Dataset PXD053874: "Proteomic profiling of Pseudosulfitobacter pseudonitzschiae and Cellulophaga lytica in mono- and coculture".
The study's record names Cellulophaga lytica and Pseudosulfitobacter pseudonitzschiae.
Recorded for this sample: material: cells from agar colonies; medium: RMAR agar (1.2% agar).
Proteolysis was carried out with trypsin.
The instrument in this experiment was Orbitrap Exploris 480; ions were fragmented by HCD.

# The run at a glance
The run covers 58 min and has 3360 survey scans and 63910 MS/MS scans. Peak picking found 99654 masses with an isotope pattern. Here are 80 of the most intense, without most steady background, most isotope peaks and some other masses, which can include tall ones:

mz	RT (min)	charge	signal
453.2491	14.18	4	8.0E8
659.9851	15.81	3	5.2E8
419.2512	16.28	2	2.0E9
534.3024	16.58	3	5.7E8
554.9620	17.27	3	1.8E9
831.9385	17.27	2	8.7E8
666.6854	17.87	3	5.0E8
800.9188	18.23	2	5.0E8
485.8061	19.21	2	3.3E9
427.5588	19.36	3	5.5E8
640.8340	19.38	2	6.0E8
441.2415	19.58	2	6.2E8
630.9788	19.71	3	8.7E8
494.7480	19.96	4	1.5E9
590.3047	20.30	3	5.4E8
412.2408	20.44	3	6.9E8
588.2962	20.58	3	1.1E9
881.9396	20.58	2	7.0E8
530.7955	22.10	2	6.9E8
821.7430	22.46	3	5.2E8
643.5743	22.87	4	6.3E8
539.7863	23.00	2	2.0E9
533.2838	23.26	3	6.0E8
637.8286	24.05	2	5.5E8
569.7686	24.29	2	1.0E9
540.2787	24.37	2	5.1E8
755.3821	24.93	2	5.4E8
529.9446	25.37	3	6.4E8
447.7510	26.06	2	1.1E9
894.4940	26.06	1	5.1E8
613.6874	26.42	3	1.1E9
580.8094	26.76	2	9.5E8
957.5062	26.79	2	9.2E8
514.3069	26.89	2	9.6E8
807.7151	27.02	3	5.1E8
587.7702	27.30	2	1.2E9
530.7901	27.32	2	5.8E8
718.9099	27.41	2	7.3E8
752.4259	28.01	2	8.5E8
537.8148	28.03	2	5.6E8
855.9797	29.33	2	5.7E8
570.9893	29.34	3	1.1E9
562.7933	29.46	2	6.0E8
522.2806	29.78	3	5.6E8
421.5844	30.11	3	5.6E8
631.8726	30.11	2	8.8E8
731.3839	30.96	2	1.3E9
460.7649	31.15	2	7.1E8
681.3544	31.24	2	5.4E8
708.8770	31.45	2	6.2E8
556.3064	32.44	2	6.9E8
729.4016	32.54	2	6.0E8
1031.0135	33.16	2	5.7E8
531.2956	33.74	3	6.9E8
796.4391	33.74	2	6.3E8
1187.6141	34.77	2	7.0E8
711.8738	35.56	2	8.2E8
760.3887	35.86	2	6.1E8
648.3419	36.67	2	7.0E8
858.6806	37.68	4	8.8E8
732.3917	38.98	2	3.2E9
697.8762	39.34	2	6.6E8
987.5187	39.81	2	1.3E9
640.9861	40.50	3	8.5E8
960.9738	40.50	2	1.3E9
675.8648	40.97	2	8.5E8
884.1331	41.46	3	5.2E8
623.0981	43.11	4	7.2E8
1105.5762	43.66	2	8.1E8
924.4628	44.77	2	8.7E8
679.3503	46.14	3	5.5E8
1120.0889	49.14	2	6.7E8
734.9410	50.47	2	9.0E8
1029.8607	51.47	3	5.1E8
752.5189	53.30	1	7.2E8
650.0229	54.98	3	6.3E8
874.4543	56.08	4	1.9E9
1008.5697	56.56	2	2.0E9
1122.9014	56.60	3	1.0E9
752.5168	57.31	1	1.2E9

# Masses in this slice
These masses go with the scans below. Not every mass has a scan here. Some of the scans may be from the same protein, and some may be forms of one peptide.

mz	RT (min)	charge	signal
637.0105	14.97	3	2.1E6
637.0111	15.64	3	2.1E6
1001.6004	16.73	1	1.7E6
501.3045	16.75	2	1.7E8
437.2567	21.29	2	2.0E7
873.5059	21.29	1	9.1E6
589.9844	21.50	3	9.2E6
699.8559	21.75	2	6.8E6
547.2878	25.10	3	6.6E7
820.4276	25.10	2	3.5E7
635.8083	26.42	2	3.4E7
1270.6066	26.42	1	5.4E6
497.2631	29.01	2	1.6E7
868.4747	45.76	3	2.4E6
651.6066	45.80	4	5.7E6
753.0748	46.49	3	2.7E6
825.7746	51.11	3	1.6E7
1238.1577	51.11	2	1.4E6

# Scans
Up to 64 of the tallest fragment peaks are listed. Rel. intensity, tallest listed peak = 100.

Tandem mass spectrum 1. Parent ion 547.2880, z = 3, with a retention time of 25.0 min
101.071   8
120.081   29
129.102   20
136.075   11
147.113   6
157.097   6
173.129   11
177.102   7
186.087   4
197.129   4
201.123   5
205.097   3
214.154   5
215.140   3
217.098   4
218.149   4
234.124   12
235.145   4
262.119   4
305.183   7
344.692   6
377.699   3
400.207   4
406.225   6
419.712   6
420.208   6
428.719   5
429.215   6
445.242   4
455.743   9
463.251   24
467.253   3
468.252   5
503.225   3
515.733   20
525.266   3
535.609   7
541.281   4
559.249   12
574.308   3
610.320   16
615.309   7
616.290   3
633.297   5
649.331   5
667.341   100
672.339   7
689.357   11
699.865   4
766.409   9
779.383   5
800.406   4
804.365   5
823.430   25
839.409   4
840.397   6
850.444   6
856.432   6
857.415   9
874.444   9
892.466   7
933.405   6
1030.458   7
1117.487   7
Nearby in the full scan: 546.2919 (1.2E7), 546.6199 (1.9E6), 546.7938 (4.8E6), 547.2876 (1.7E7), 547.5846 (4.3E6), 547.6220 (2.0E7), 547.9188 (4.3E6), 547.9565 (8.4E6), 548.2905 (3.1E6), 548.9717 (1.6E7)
Putative peptide: QLKDFGQGVGFGTSAK
Certainty: confident
Close rivals: none close
Annotated peaks:
ion	m/z
a1	101.071
imm F	120.081
y1-H2O	129.102
y1	147.113
int. GV	157.097
int. FG-CO	177.102
int. GQ	186.087
y2-NH3	201.123
int. FG	205.097
a2	214.154
y2	218.149
y3	305.183
b7-H2O 2+	400.207
y4	406.225
b8-H2O 2+	428.719
b8-NH3 2+	429.215
y5-H2O	445.242
y5	463.251
precursor-H2O 3+	541.281
y6	610.320
b5-NH3	615.309
y7-H2O	649.331
y7	667.341
b6-NH3	672.339
b6	689.357
y8	766.409
y9	823.430
b8-H2O	856.432
b8-NH3	857.415
b8	874.444
Probable co-eluting peptide: NFYVSPEDDYHVR [z=3] - b2 262.119, y4 574.308, y6 804.365, y7 933.405, y8 1030.458, y9 1117.487

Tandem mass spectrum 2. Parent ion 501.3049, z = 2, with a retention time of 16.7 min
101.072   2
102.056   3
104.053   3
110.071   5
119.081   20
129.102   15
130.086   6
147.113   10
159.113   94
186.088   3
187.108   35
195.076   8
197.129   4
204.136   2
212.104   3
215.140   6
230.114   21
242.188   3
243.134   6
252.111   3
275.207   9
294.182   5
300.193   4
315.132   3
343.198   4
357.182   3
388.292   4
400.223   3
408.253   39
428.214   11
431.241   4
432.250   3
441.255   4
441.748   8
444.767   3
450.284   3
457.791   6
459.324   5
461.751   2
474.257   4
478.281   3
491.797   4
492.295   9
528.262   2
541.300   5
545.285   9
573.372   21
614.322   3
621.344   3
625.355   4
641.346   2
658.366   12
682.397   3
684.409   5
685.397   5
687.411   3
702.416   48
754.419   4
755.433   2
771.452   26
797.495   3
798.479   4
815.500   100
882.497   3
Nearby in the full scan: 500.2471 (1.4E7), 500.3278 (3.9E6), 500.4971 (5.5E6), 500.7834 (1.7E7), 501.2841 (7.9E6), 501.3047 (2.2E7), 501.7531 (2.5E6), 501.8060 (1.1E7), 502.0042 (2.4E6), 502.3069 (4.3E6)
Putative peptide: SVIENALKK
Certainty: confident
Close rivals: none close
Annotated peaks:
ion	m/z
imm E	102.056
y1-H2O	129.102
y1-NH3	130.086
y1	147.113
a2	159.113
int. NA	186.088
b2	187.108
int. IE-CO	215.140
int. LK	242.188
int. IE	243.134
y2	275.207
b3	300.193
int. ENA	315.132
y6-NH3 2+	343.198
y3	388.292
y7 2+	408.253
int. IENA	428.214
y8 2+	457.791
precursor-H2O 2+	492.295
y5	573.372
y6-H2O	684.409
y6	702.416
y7-H2O	797.495
y7-NH3	798.479
y7	815.500
Probable co-eluting peptide: TQLINHFK [z=2] - b2 230.114, y2 294.182, y3 431.241, y4 545.285, y5 658.366, y6 771.452

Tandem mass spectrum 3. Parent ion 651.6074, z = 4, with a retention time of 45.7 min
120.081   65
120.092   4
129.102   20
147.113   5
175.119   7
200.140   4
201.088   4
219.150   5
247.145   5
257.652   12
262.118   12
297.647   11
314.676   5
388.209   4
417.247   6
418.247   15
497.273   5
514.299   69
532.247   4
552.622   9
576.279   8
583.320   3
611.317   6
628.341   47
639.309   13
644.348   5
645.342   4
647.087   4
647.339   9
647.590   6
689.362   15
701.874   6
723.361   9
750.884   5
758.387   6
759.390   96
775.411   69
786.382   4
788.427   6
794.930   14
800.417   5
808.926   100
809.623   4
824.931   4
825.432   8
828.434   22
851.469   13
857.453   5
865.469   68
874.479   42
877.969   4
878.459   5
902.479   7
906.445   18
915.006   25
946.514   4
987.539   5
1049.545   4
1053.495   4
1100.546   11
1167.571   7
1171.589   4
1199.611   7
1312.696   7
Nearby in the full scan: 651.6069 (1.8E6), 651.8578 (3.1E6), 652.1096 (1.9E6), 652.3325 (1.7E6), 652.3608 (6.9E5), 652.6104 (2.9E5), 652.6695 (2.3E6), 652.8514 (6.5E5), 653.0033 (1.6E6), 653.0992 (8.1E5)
Putative peptide: KAFAPEFLNRIDDVIVFNPLER
Certainty: confident
Close rivals: none close
Annotated peaks:
ion	m/z
imm F	120.081
y1	175.119
b2	200.140
int. VF-CO	219.150
int. VF	247.145
y4 2+	257.652
int. FN	262.118
y5 2+	314.676
y6 2+	388.209
y3	417.247
b4	418.247
y4-NH3	497.273
y4	514.299
y5-NH3	611.317
y5	628.341
b6	644.348
precursor-NH3 4+	647.339
precursor-NH3 4+ 13C	647.590
b12 2+	701.874
b13-NH3 2+	750.884
y6-NH3	758.387
b13 2+	759.390
y6	775.411
b14-NH3 2+	800.417
b14 2+	808.926
y7-NH3	857.453
b15 2+	865.469
y7	874.479
b16 2+	915.006
Probable co-eluting peptide: RPDYIGGFFNVINWEK [z=3] - y1 147.113, y4 576.279, y5 689.362, y6 788.427, y7 902.479, b8 906.445, y8 1049.545

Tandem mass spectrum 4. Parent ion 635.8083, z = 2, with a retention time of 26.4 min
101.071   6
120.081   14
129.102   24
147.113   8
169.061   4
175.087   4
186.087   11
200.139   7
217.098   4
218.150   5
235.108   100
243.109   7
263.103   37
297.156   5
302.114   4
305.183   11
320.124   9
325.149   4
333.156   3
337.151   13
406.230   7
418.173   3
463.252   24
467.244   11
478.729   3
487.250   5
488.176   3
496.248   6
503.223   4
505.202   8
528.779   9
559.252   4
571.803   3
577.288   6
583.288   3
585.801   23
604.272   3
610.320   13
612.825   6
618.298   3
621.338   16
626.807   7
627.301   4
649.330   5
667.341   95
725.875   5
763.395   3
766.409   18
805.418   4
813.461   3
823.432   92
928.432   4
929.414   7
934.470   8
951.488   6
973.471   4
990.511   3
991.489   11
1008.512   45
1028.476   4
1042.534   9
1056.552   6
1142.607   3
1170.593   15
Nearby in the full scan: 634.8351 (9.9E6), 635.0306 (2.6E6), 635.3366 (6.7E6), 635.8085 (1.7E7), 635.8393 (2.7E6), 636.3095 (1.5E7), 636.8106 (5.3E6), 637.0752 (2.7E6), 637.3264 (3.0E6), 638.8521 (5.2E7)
Against scan 1, the neutral mass is about 369.24 Da lighter. The peaks in common include scan 1's y2, y3, y4, y5, y6, y7, y8 and y9. Moved by the same mass: scan 1's b6 to 320.124 (b3 here), b8 to 505.202 (b5 here).
Putative peptide: DFGQGVGFGTSAK
Certainty: confident
Close rivals: none close
Annotated peaks:
ion	m/z
imm Q	101.071
imm F	120.081
y1-H2O	129.102
y1	147.113
int. GQ	186.087
y2-H2O	200.139
y2	218.150
a2	235.108
int. GQG	243.109
b2	263.103
b3-H2O	302.114
y3	305.183
b3	320.124
int. FGQ	333.156
y4	406.230
y5	463.252
y10-H2O 2+	467.244
b5-NH3	488.176
y11-NH3 2+	496.248
b5	505.202
b6	604.272
y6	610.320
precursor-H2O 2+	626.807
y7-H2O	649.330
y7	667.341
y8	766.409
y9-H2O	805.418
y9	823.432
y10-NH3	934.470
y10	951.488
y11-NH3	991.489
y11	1008.512

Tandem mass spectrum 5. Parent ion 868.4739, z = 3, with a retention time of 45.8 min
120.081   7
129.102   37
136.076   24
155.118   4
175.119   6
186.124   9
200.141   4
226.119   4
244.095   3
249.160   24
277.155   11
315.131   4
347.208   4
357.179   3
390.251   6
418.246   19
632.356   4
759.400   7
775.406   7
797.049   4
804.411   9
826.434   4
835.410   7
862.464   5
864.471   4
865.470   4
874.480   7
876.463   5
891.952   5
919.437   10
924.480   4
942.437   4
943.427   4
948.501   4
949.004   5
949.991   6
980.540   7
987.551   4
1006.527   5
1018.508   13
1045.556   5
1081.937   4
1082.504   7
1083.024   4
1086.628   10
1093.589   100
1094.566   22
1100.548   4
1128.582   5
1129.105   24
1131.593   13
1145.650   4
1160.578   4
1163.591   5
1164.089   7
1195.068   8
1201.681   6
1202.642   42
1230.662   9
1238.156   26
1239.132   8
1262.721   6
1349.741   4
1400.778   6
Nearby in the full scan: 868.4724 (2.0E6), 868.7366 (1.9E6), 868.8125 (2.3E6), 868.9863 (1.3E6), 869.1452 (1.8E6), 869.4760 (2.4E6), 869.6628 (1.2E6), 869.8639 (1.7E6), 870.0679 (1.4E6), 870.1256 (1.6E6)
Same neutral mass as scan 3, in a different charge state and at about the same time. Shared peaks include scan 3's b2, b4, b13 2+, b15 2+, y1, y6 and y7.
Putative peptide: KAFAPEFLNRIDDVIVFNPLER
Certainty: confident
Close rivals: none close
Annotated peaks:
ion	m/z
imm F	120.081
y1	175.119
b2	200.141
b3	347.208
a4	390.251
b4	418.246
b13 2+	759.400
y6	775.406
precursor-H2O 3+	862.464
b15 2+	865.470
y7	874.480
y16 2+	980.540
y8	987.551
b18 2+	1045.556
y9	1086.628
y18 2+	1093.589
y19 2+	1129.105
y10	1201.681
y20 2+	1202.642
y21 2+	1238.156

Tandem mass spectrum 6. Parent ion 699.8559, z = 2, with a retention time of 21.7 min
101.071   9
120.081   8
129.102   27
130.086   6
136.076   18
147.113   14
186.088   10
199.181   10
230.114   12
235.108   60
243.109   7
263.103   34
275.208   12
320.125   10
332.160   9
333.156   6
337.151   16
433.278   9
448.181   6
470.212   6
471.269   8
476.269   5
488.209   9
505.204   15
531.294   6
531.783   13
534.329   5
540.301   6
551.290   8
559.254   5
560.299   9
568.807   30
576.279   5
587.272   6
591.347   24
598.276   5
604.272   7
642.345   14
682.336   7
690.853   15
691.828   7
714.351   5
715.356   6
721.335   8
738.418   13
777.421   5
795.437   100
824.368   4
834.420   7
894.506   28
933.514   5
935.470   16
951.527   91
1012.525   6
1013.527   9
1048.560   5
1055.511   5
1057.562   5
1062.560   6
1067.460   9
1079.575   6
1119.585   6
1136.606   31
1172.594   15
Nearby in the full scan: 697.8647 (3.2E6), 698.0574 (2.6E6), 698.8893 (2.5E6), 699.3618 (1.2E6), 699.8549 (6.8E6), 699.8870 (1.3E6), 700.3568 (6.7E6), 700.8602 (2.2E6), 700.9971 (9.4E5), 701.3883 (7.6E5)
Against scan 4, the neutral mass is about 128.10 Da heavier. The peaks in common include that scan's b2, b3, b5, b6 and y1. Moved by the same mass: that scan's y3 to 433.278 (y4 here), y4 to 534.329 (y5 here), y5 to 591.347 (y6 here), y6 to 738.418 (y7 here), y7 to 795.437 (y8 here).
Putative peptide: DFGQGVGFGTSAKK
Certainty: confident
Close rivals: none close
Annotated peaks:
ion	m/z
imm Q	101.071
imm F	120.081
y1-H2O	129.102
y1-NH3	130.086
y1	147.113
int. GQ	186.088
a2	235.108
int. GQG	243.109
b2	263.103
y2	275.208
b3	320.125
int. FGQ	333.156
y4	433.278
b4	448.181
y10 2+	476.269
b5	505.204
y11-H2O 2+	531.294
y11-NH3 2+	531.783
y5	534.329
y11 2+	540.301
y12-NH3 2+	560.299
y12 2+	568.807
a6	576.279
y6	591.347
b6	604.272
y13 2+	642.345
precursor-H2O 2+	690.853
y7	738.418
y8-H2O	777.421
y8	795.437
y9	894.506
y10-H2O	933.514
y10	951.527
y11-NH3	1062.560
y11	1079.575
y12-NH3	1119.585
y12	1136.606
Probable co-eluting peptide: VSYLTLSDEDKK [z=2] - y6 721.335, y7 834.420, y8 935.470, y9 1048.560

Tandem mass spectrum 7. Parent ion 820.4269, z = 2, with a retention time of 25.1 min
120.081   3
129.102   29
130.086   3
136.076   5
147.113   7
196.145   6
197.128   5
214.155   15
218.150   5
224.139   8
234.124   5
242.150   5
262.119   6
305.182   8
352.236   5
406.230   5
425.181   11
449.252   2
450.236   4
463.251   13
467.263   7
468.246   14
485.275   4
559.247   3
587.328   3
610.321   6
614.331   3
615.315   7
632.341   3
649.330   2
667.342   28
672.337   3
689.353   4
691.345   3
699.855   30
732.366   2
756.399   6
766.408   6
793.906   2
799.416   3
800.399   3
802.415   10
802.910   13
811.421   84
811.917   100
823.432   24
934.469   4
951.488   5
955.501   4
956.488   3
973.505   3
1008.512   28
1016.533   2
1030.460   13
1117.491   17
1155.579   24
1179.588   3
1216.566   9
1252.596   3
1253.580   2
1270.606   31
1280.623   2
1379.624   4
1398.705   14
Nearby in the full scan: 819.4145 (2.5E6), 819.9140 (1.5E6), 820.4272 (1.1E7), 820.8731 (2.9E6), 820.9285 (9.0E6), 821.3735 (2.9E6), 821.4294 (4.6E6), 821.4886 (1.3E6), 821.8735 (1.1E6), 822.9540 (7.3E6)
Same neutral mass as scan 1, in a different charge state and at about the same time. Recurring here: that scan's y2, y3, y4, y5, y6, y7, y8 and y9.
Putative peptide: QLKDFGQGVGFGTSAK
Certainty: confident
Close rivals: none close
Annotated peaks:
ion	m/z
imm F	120.081
y1-H2O	129.102
y1-NH3	130.086
y1	147.113
a2	214.155
y2	218.150
b2-H2O	224.139
b2	242.150
y3	305.182
b3-H2O	352.236
y4	406.230
y5	463.251
b4-H2O	467.263
b4-NH3	468.246
b4	485.275
y6	610.321
b5-H2O	614.331
b5-NH3	615.315
b5	632.341
y7-H2O	649.330
y7	667.342
b6-NH3	672.337
y14-NH3 2+	691.345
y14 2+	699.855
y15 2+	756.399
y8	766.408
b7-H2O	799.416
b7-NH3	800.399
precursor-H2O 2+	811.421
precursor-NH3 2+	811.917
y9	823.432
y10-NH3	934.469
y10	951.488
b9-H2O	955.501
b9-NH3	956.488
b9	973.505
y11	1008.512
y12	1155.579
y13-H2O	1252.596
y13-NH3	1253.580
y13	1270.606
y14	1398.705
Probable co-eluting peptide: NFYVSPEDDYHVR [z=2] - b2 262.119, b3 425.181, y8 1030.460, y9 1117.491, y10 1216.566, y11 1379.624

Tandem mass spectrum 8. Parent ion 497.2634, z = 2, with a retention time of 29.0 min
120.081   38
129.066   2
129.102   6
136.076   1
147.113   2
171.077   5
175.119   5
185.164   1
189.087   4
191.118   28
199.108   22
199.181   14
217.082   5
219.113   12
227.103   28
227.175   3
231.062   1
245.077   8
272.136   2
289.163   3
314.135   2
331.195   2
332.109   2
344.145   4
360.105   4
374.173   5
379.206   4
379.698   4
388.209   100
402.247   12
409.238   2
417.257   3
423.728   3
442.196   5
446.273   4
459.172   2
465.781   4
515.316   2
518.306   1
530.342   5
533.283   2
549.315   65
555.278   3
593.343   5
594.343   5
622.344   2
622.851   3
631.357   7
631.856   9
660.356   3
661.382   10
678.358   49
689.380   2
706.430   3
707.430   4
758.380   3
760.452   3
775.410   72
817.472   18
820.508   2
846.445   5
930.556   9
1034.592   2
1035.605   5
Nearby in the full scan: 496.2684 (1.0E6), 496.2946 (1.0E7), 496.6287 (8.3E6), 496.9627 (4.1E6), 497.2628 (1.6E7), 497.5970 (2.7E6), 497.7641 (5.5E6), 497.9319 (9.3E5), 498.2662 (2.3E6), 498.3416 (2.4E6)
Putative peptide: FAPEFLNR
Certainty: confident
Close rivals: none close
Annotated peaks:
ion	m/z
imm F	120.081
y1	175.119
a2	191.118
int. PE-CO	199.108
b2	219.113
int. PE	227.103
y2-NH3	272.136
y2	289.163
int. PEF	374.173
y6-H2O 2+	379.206
y6-NH3 2+	379.698
y6 2+	388.209
y3	402.247
y7 2+	423.728
y4	549.315
y5	678.358
y6-NH3	758.380
y6	775.410
y7	846.445

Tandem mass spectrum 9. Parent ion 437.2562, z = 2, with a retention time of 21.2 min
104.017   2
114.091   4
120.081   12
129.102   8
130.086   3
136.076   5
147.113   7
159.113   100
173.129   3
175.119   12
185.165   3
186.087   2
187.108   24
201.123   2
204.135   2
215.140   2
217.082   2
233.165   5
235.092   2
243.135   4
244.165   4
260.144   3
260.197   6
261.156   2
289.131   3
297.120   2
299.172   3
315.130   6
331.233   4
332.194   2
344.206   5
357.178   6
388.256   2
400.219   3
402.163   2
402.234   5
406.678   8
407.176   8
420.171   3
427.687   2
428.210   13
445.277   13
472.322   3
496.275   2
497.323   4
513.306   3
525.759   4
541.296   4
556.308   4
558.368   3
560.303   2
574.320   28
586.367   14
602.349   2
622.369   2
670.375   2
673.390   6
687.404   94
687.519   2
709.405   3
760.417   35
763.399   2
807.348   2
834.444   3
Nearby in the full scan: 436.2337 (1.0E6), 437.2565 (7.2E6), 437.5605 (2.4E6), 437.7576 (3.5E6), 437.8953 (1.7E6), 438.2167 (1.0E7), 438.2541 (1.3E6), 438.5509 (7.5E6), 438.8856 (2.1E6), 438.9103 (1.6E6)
Compared with scan 2, this peptide measures about 128.10 Da lighter. The peaks in common include scan 2's b2 and y1. Moved by the same mass, divided by the ion's charge: scan 2's y3 to 260.197 (y2 here), y5 to 445.277 (y4 here), y6 to 574.320 (y5 here), y7 to 687.404 (y6 here), y7 2+ to 344.206 (y6 2+ here).
Putative peptide: SVIENALK
Certainty: confident
Close rivals: none close
Annotated peaks:
ion	m/z
y1-H2O	129.102
y1-NH3	130.086
y1	147.113
a2	159.113
int. NA	186.087
b2	187.108
int. IE-CO	215.140
int. IE	243.135
y2	260.197
int. ENA-H2O	297.120
int. NAL	299.172
int. ENA	315.130
y3	331.233
y6 2+	344.206
int. IEN	357.178
y4	445.277
y5-H2O	556.308
y5	574.320
y6-NH3	670.375
y6	687.404

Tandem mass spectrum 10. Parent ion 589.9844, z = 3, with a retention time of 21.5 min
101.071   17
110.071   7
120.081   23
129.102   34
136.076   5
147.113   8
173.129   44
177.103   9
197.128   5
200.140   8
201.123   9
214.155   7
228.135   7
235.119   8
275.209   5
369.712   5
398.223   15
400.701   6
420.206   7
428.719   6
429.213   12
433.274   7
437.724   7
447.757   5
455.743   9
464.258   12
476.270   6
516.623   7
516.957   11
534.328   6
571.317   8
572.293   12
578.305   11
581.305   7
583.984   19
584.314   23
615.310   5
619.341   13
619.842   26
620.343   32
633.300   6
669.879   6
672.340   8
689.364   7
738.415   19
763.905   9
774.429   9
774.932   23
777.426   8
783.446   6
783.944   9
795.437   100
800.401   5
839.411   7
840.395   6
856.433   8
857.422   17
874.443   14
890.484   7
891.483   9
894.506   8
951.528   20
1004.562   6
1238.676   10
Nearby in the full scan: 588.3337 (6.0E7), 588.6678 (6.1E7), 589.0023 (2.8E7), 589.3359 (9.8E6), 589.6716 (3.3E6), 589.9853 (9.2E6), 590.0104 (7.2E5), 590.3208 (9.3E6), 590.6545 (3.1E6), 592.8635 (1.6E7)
Relative to scan 1, the neutral mass is about 128.09 Da heavier. Recurring here: that scan's b6, b8 and y1. Moved by the same mass: scan 1's y3 to 433.274 (y4 here), y4 to 534.328 (y5 here), y6 to 738.415 (y7 here), y7 to 795.437 (y8 here), y8 to 894.506 (y9 here).
Putative peptide: QLKDFGQGVGFGTSAKK
Certainty: confident
Close rivals: none close
Annotated peaks:
ion	m/z
a1	101.071
imm F	120.081
y1-H2O	129.102
y1	147.113
int. AK	200.140
a2	214.155
y2	275.209
y7 2+	369.712
y8 2+	398.223
b7-NH3 2+	400.701
b8-H2O 2+	428.719
b8-NH3 2+	429.213
y4	433.274
b8 2+	437.724
y9 2+	447.757
y10 2+	476.270
y5	534.328
precursor-H2O 3+	583.984
precursor-NH3 3+	584.314
b5-NH3	615.310
b6-NH3	672.340
b6	689.364
y7	738.415
y15 2+	763.905
y8-H2O	777.426
y8	795.437
b7-NH3	800.401
b8-H2O	856.433
b8-NH3	857.422
b8	874.443
y9	894.506
y10	951.528

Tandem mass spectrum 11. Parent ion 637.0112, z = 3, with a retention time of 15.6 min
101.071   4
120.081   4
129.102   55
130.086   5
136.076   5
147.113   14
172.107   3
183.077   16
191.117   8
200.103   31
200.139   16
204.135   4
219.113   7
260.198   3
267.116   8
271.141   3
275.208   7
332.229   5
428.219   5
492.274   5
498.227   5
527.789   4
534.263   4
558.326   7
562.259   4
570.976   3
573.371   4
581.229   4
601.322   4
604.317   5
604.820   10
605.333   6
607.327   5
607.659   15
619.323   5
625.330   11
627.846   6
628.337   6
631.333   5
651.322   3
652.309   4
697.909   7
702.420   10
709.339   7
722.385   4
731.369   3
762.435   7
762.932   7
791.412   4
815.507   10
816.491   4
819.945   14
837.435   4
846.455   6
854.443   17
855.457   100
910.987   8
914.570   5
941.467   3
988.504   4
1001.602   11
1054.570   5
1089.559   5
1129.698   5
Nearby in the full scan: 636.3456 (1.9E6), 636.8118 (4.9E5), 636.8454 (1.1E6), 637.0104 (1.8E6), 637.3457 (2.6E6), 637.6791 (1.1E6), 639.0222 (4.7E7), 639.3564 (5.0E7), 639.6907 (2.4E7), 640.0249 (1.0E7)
Compared with scan 2, the neutral mass is about 907.42 Da heavier. The peaks in common include that scan's y1, y2, y5, y6 and y7.
Putative peptide: AQADEHQKSVIENALKK
Certainty: confident
Close rivals: none close
Annotated peaks:
ion	m/z
imm Q	101.071
y1-H2O	129.102
y1-NH3	130.086
y1	147.113
a2	172.107
b2-NH3	183.077
b2	200.103
b3	271.141
y2	275.208
b9 2+	498.227
y5	573.371
b11 2+	604.317
precursor-NH3 3+	631.333
y12 2+	697.909
y6	702.420
y13 2+	762.435
y13 2+ 13C	762.932
y7	815.507
y14 2+	819.945
y15-H2O 2+	846.455
y15 2+	855.457
y16-NH3 2+	910.987
y8	914.570
y9	1001.602
y10	1129.698

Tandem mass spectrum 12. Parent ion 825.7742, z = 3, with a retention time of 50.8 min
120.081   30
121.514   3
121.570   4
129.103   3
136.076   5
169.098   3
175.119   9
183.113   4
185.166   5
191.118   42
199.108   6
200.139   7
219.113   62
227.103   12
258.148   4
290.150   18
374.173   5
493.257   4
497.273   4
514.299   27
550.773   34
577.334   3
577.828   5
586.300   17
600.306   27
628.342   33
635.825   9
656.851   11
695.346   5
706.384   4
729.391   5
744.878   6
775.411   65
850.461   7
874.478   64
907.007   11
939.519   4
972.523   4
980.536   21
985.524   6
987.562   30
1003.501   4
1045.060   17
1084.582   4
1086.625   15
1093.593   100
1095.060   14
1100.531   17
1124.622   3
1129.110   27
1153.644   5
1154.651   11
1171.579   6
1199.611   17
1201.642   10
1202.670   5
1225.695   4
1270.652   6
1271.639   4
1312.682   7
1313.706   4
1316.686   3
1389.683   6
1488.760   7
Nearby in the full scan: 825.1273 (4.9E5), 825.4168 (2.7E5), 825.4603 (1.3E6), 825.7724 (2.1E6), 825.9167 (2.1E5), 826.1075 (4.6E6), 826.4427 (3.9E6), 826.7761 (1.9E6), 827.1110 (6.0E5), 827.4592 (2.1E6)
Relative to scan 5, this peptide measures about 128.10 Da lighter. The peaks in common include that scan's y1, y6, y7, y8, y9, y16 2+, y18 2+ and y19 2+. Shifted by that mass, divided by the ion's charge: scan 5's b3 to 219.113 (b2 here), b4 to 290.150 (b3 here), b13 2+ to 695.346 (b12 2+ here).
Putative peptide: AFAPEFLNRIDDVIVFNPLER
Certainty: confident
Close rivals: none close
Annotated peaks:
ion	m/z
imm F	120.081
int. AP	169.098
y1	175.119
a2	191.118
int. PE-CO	199.108
b2	219.113
int. PE	227.103
b3	290.150
int. PEF	374.173
y4-NH3	497.273
y4	514.299
y5	628.342
b12 2+	695.346
y12-H2O 2+	706.384
y18 3+	729.391
b13 2+	744.878
y6	775.411
y14 2+	850.461
y7	874.478
y15 2+	907.007
y16 2+	980.536
y8	987.562
y17 2+	1045.060
y18-H2O 2+	1084.582
y9	1086.625
y18 2+	1093.593
y19 2+	1129.110
y11	1316.686
b12	1389.683
b13	1488.760

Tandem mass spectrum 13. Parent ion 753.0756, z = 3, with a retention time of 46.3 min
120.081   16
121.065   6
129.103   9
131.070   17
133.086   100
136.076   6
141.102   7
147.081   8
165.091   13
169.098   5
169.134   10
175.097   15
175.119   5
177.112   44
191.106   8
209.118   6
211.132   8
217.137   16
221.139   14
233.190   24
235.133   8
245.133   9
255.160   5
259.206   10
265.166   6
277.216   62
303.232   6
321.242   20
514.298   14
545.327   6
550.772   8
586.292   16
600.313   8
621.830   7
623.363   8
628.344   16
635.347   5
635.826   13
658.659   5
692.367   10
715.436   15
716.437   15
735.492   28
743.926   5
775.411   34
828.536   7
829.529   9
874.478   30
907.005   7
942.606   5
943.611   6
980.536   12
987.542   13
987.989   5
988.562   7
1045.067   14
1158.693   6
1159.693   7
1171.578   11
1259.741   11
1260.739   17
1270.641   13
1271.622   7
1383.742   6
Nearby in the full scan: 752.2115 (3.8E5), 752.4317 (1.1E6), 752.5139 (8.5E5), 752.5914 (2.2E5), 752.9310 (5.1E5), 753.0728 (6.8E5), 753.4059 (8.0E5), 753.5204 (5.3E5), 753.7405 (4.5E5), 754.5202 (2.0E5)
Compared with scan 12, the neutral mass is about 218.10 Da lighter. The peaks in common include scan 12's y1, y4, y5, y6, y7, y15 2+, y16 2+ and y17 2+. Moved by the same mass, divided by the ion's charge: that scan's b12 to 1171.578 (b10 here), b12 2+ to 586.292 (b10 2+ here), b13 to 1270.641 (b11 here), b13 2+ to 635.826 (b11 2+ here).
Putative peptide: APEFLNRIDDVIVFNPLER
Certainty: confident
Close rivals: none close
Annotated peaks:
ion	m/z
imm F	120.081
a2	141.102
b2	169.098
y1	175.119
y4	514.298
b10 2+	586.292
y5	628.344
b11 2+	635.826
b12 2+	692.367
y6	775.411
y7	874.478
y15 2+	907.005
y16 2+	980.536
y17 2+	1045.067
b10	1171.578
b11	1270.641
b12	1383.742

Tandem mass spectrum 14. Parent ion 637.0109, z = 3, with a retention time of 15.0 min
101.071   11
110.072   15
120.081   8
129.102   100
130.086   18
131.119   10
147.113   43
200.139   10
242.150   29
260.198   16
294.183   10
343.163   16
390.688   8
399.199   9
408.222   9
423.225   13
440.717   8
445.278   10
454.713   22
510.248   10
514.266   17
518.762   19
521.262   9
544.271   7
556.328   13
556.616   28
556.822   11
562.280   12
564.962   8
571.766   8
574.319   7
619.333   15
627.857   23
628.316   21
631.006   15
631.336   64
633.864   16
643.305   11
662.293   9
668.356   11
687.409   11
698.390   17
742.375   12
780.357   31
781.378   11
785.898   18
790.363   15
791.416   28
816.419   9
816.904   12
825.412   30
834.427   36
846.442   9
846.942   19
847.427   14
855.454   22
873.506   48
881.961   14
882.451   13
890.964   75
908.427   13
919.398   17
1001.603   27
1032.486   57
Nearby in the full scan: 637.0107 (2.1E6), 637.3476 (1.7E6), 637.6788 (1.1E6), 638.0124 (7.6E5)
Compared with scan 9, this peptide measures about 1035.51 Da heavier. Recurring here: that scan's y1, y2, y4, y5 and y6.
Putative peptide: KAQADEHQKSVIENALK
Certainty: confident
Close rivals: none close
Annotated peaks:
ion	m/z
imm Q	101.071
imm H	110.072
y1-H2O	129.102
y1-NH3	130.086
y1	147.113
b2	200.139
y2	260.198
b7 2+	390.688
y4	445.278
b8 2+	454.713
b9-NH3 2+	510.248
b5	514.266
b9 2+	518.762
y10-H2O 2+	556.328
y10-NH3 2+	556.822
b10 2+	562.280
y5	574.319
precursor-H2O 3+	631.006
precursor-NH3 3+	631.336
y11 2+	633.864
b6	643.305
b12 2+	668.356
y6	687.409
y12 2+	698.390
b7	780.357
b14-NH3 2+	781.378
y14 2+	791.416
b15-H2O 2+	816.419
b15-NH3 2+	816.904
b15 2+	825.412
y15-H2O 2+	846.442
y15-NH3 2+	846.942
y15 2+	855.454
y8	873.506
b16 2+	881.961
y16-NH3 2+	882.451
y16 2+	890.964
b8	908.427
y9	1001.603

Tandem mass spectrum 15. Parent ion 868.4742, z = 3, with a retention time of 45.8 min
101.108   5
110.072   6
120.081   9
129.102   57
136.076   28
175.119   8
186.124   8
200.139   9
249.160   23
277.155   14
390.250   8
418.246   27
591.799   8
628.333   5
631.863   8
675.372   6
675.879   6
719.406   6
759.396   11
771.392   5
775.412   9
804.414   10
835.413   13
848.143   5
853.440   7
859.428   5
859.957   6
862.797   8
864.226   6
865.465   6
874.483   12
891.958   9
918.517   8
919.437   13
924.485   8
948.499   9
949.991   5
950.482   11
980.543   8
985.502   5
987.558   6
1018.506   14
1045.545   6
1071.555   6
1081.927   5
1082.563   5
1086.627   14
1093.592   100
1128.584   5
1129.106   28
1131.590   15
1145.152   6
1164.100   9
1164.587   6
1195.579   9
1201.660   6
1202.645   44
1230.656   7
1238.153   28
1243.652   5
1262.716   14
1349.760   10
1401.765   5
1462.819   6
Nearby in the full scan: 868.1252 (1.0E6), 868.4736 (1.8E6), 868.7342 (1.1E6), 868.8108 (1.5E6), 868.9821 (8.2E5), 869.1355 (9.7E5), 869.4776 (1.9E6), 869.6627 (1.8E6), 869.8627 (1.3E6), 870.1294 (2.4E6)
Same neutral mass as scan 3, in a different charge state and at about the same time. Shared peaks include scan 3's b2, b4, b13 2+, b15 2+, y1, y5, y6 and y7.
Putative peptide: KAFAPEFLNRIDDVIVFNPLER
Certainty: confident
Close rivals: none close
Annotated peaks:
ion	m/z
a1	101.108
imm F	120.081
y1	175.119
b2	200.139
a4	390.250
b4	418.246
y5	628.333
b13 2+	759.396
y6	775.412
precursor-NH3 3+	862.797
b15 2+	865.465
y7	874.483
y16 2+	980.543
y8	987.558
b18 2+	1045.545
y9	1086.627
y18 2+	1093.592
y19 2+	1129.106
y10	1201.660
y20 2+	1202.645
y21 2+	1238.153
Probable co-eluting peptide: KVNTYLPNHDTSGLEILILSPLKATEYTLAR [z=4] - b6 719.406, y7 853.440, y8 924.485, y11 1262.716

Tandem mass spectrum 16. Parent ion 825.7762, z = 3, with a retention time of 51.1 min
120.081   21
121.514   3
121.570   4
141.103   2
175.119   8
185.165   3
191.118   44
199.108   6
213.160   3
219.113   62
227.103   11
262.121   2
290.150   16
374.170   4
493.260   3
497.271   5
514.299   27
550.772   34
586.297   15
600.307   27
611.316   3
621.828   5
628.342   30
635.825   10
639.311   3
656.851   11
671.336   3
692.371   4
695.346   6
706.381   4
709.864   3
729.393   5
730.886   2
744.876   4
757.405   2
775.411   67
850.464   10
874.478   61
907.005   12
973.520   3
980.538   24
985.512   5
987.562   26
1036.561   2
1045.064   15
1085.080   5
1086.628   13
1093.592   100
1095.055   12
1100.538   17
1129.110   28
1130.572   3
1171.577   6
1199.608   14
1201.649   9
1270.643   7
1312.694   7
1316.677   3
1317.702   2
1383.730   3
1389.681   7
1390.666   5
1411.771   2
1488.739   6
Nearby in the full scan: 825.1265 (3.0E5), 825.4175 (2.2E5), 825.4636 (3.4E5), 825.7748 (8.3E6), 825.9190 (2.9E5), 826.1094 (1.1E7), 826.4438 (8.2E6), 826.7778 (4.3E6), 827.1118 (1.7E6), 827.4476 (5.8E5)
Same precursor as scan 12 and at about the same time. Shared peaks include that scan's y11, y14 2+, y15 2+, y16 2+, y17 2+, y18 2+, y18 3+ and y19 2+.
Putative peptide: AFAPEFLNRIDDVIVFNPLER
Certainty: confident
Close rivals: none close
Annotated peaks:
ion	m/z
imm F	120.081
y1	175.119
int. VI-CO	185.165
a2	191.118
int. PE-CO	199.108
int. VI	213.160
b2	219.113
int. PE	227.103
int. FN	262.121
b3	290.150
int. PEF	374.170
y4-NH3	497.271
y4	514.299
y5-NH3	611.316
y5	628.342
b12 2+	695.346
y12-H2O 2+	706.381
y18 3+	729.393
b13 2+	744.876
y6-H2O	757.405
y6	775.411
y14 2+	850.464
y7	874.478
y15 2+	907.005
y16 2+	980.538
y8	987.562
y17-NH3 2+	1036.561
y17 2+	1045.064
y18-NH3 2+	1085.080
y9	1086.628
y18 2+	1093.592
y19 2+	1129.110
y10	1201.649
y11	1316.677
b12	1389.681
y12-H2O	1411.771
b13	1488.739

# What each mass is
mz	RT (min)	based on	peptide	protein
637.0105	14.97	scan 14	KAQADEHQKSVIENALK	ATPase AAA-2 domain protein (F0RHG4)
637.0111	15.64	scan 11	AQADEHQKSVIENALKK	ATPase AAA-2 domain protein (F0RHG4)
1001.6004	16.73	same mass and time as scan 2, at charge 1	SVIENALKK	ATPase AAA-2 domain protein (F0RHG4)
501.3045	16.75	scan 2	SVIENALKK	ATPase AAA-2 domain protein (F0RHG4)
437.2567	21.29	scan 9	SVIENALK	ATPase AAA-2 domain protein (F0RHG4)
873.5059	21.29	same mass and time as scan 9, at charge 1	SVIENALK	ATPase AAA-2 domain protein (F0RHG4)
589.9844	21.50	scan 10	QLKDFGQGVGFGTSAKK	ATPase AAA-2 domain protein (F0RHG4)
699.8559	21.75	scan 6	DFGQGVGFGTSAKK	ATPase AAA-2 domain protein (F0RHG4)
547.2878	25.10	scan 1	QLKDFGQGVGFGTSAK	ATPase AAA-2 domain protein (F0RHG4)
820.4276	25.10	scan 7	QLKDFGQGVGFGTSAK	ATPase AAA-2 domain protein (F0RHG4)
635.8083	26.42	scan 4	DFGQGVGFGTSAK	ATPase AAA-2 domain protein (F0RHG4)
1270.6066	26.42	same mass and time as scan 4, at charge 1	DFGQGVGFGTSAK	ATPase AAA-2 domain protein (F0RHG4)
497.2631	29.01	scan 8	FAPEFLNR	ATPase AAA-2 domain protein (F0RHG4)
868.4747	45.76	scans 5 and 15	KAFAPEFLNRIDDVIVFNPLER	ATPase AAA-2 domain protein (F0RHG4)
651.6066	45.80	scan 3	KAFAPEFLNRIDDVIVFNPLER	ATPase AAA-2 domain protein (F0RHG4)
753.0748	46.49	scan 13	APEFLNRIDDVIVFNPLER	ATPase AAA-2 domain protein (F0RHG4)
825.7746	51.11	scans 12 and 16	AFAPEFLNRIDDVIVFNPLER	ATPase AAA-2 domain protein (F0RHG4)
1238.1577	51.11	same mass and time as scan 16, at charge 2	AFAPEFLNRIDDVIVFNPLER	ATPase AAA-2 domain protein (F0RHG4)

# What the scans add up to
- Scans 1, 2, 3, 4, 5, 6, 7, 8, 9, 10, 11, 12, 13, 14, 15 and 16: 12 peptides of ATPase AAA-2 domain protein (Celly_2413, F0RHG4). These scans cover residues 696-750 of its 850 residues.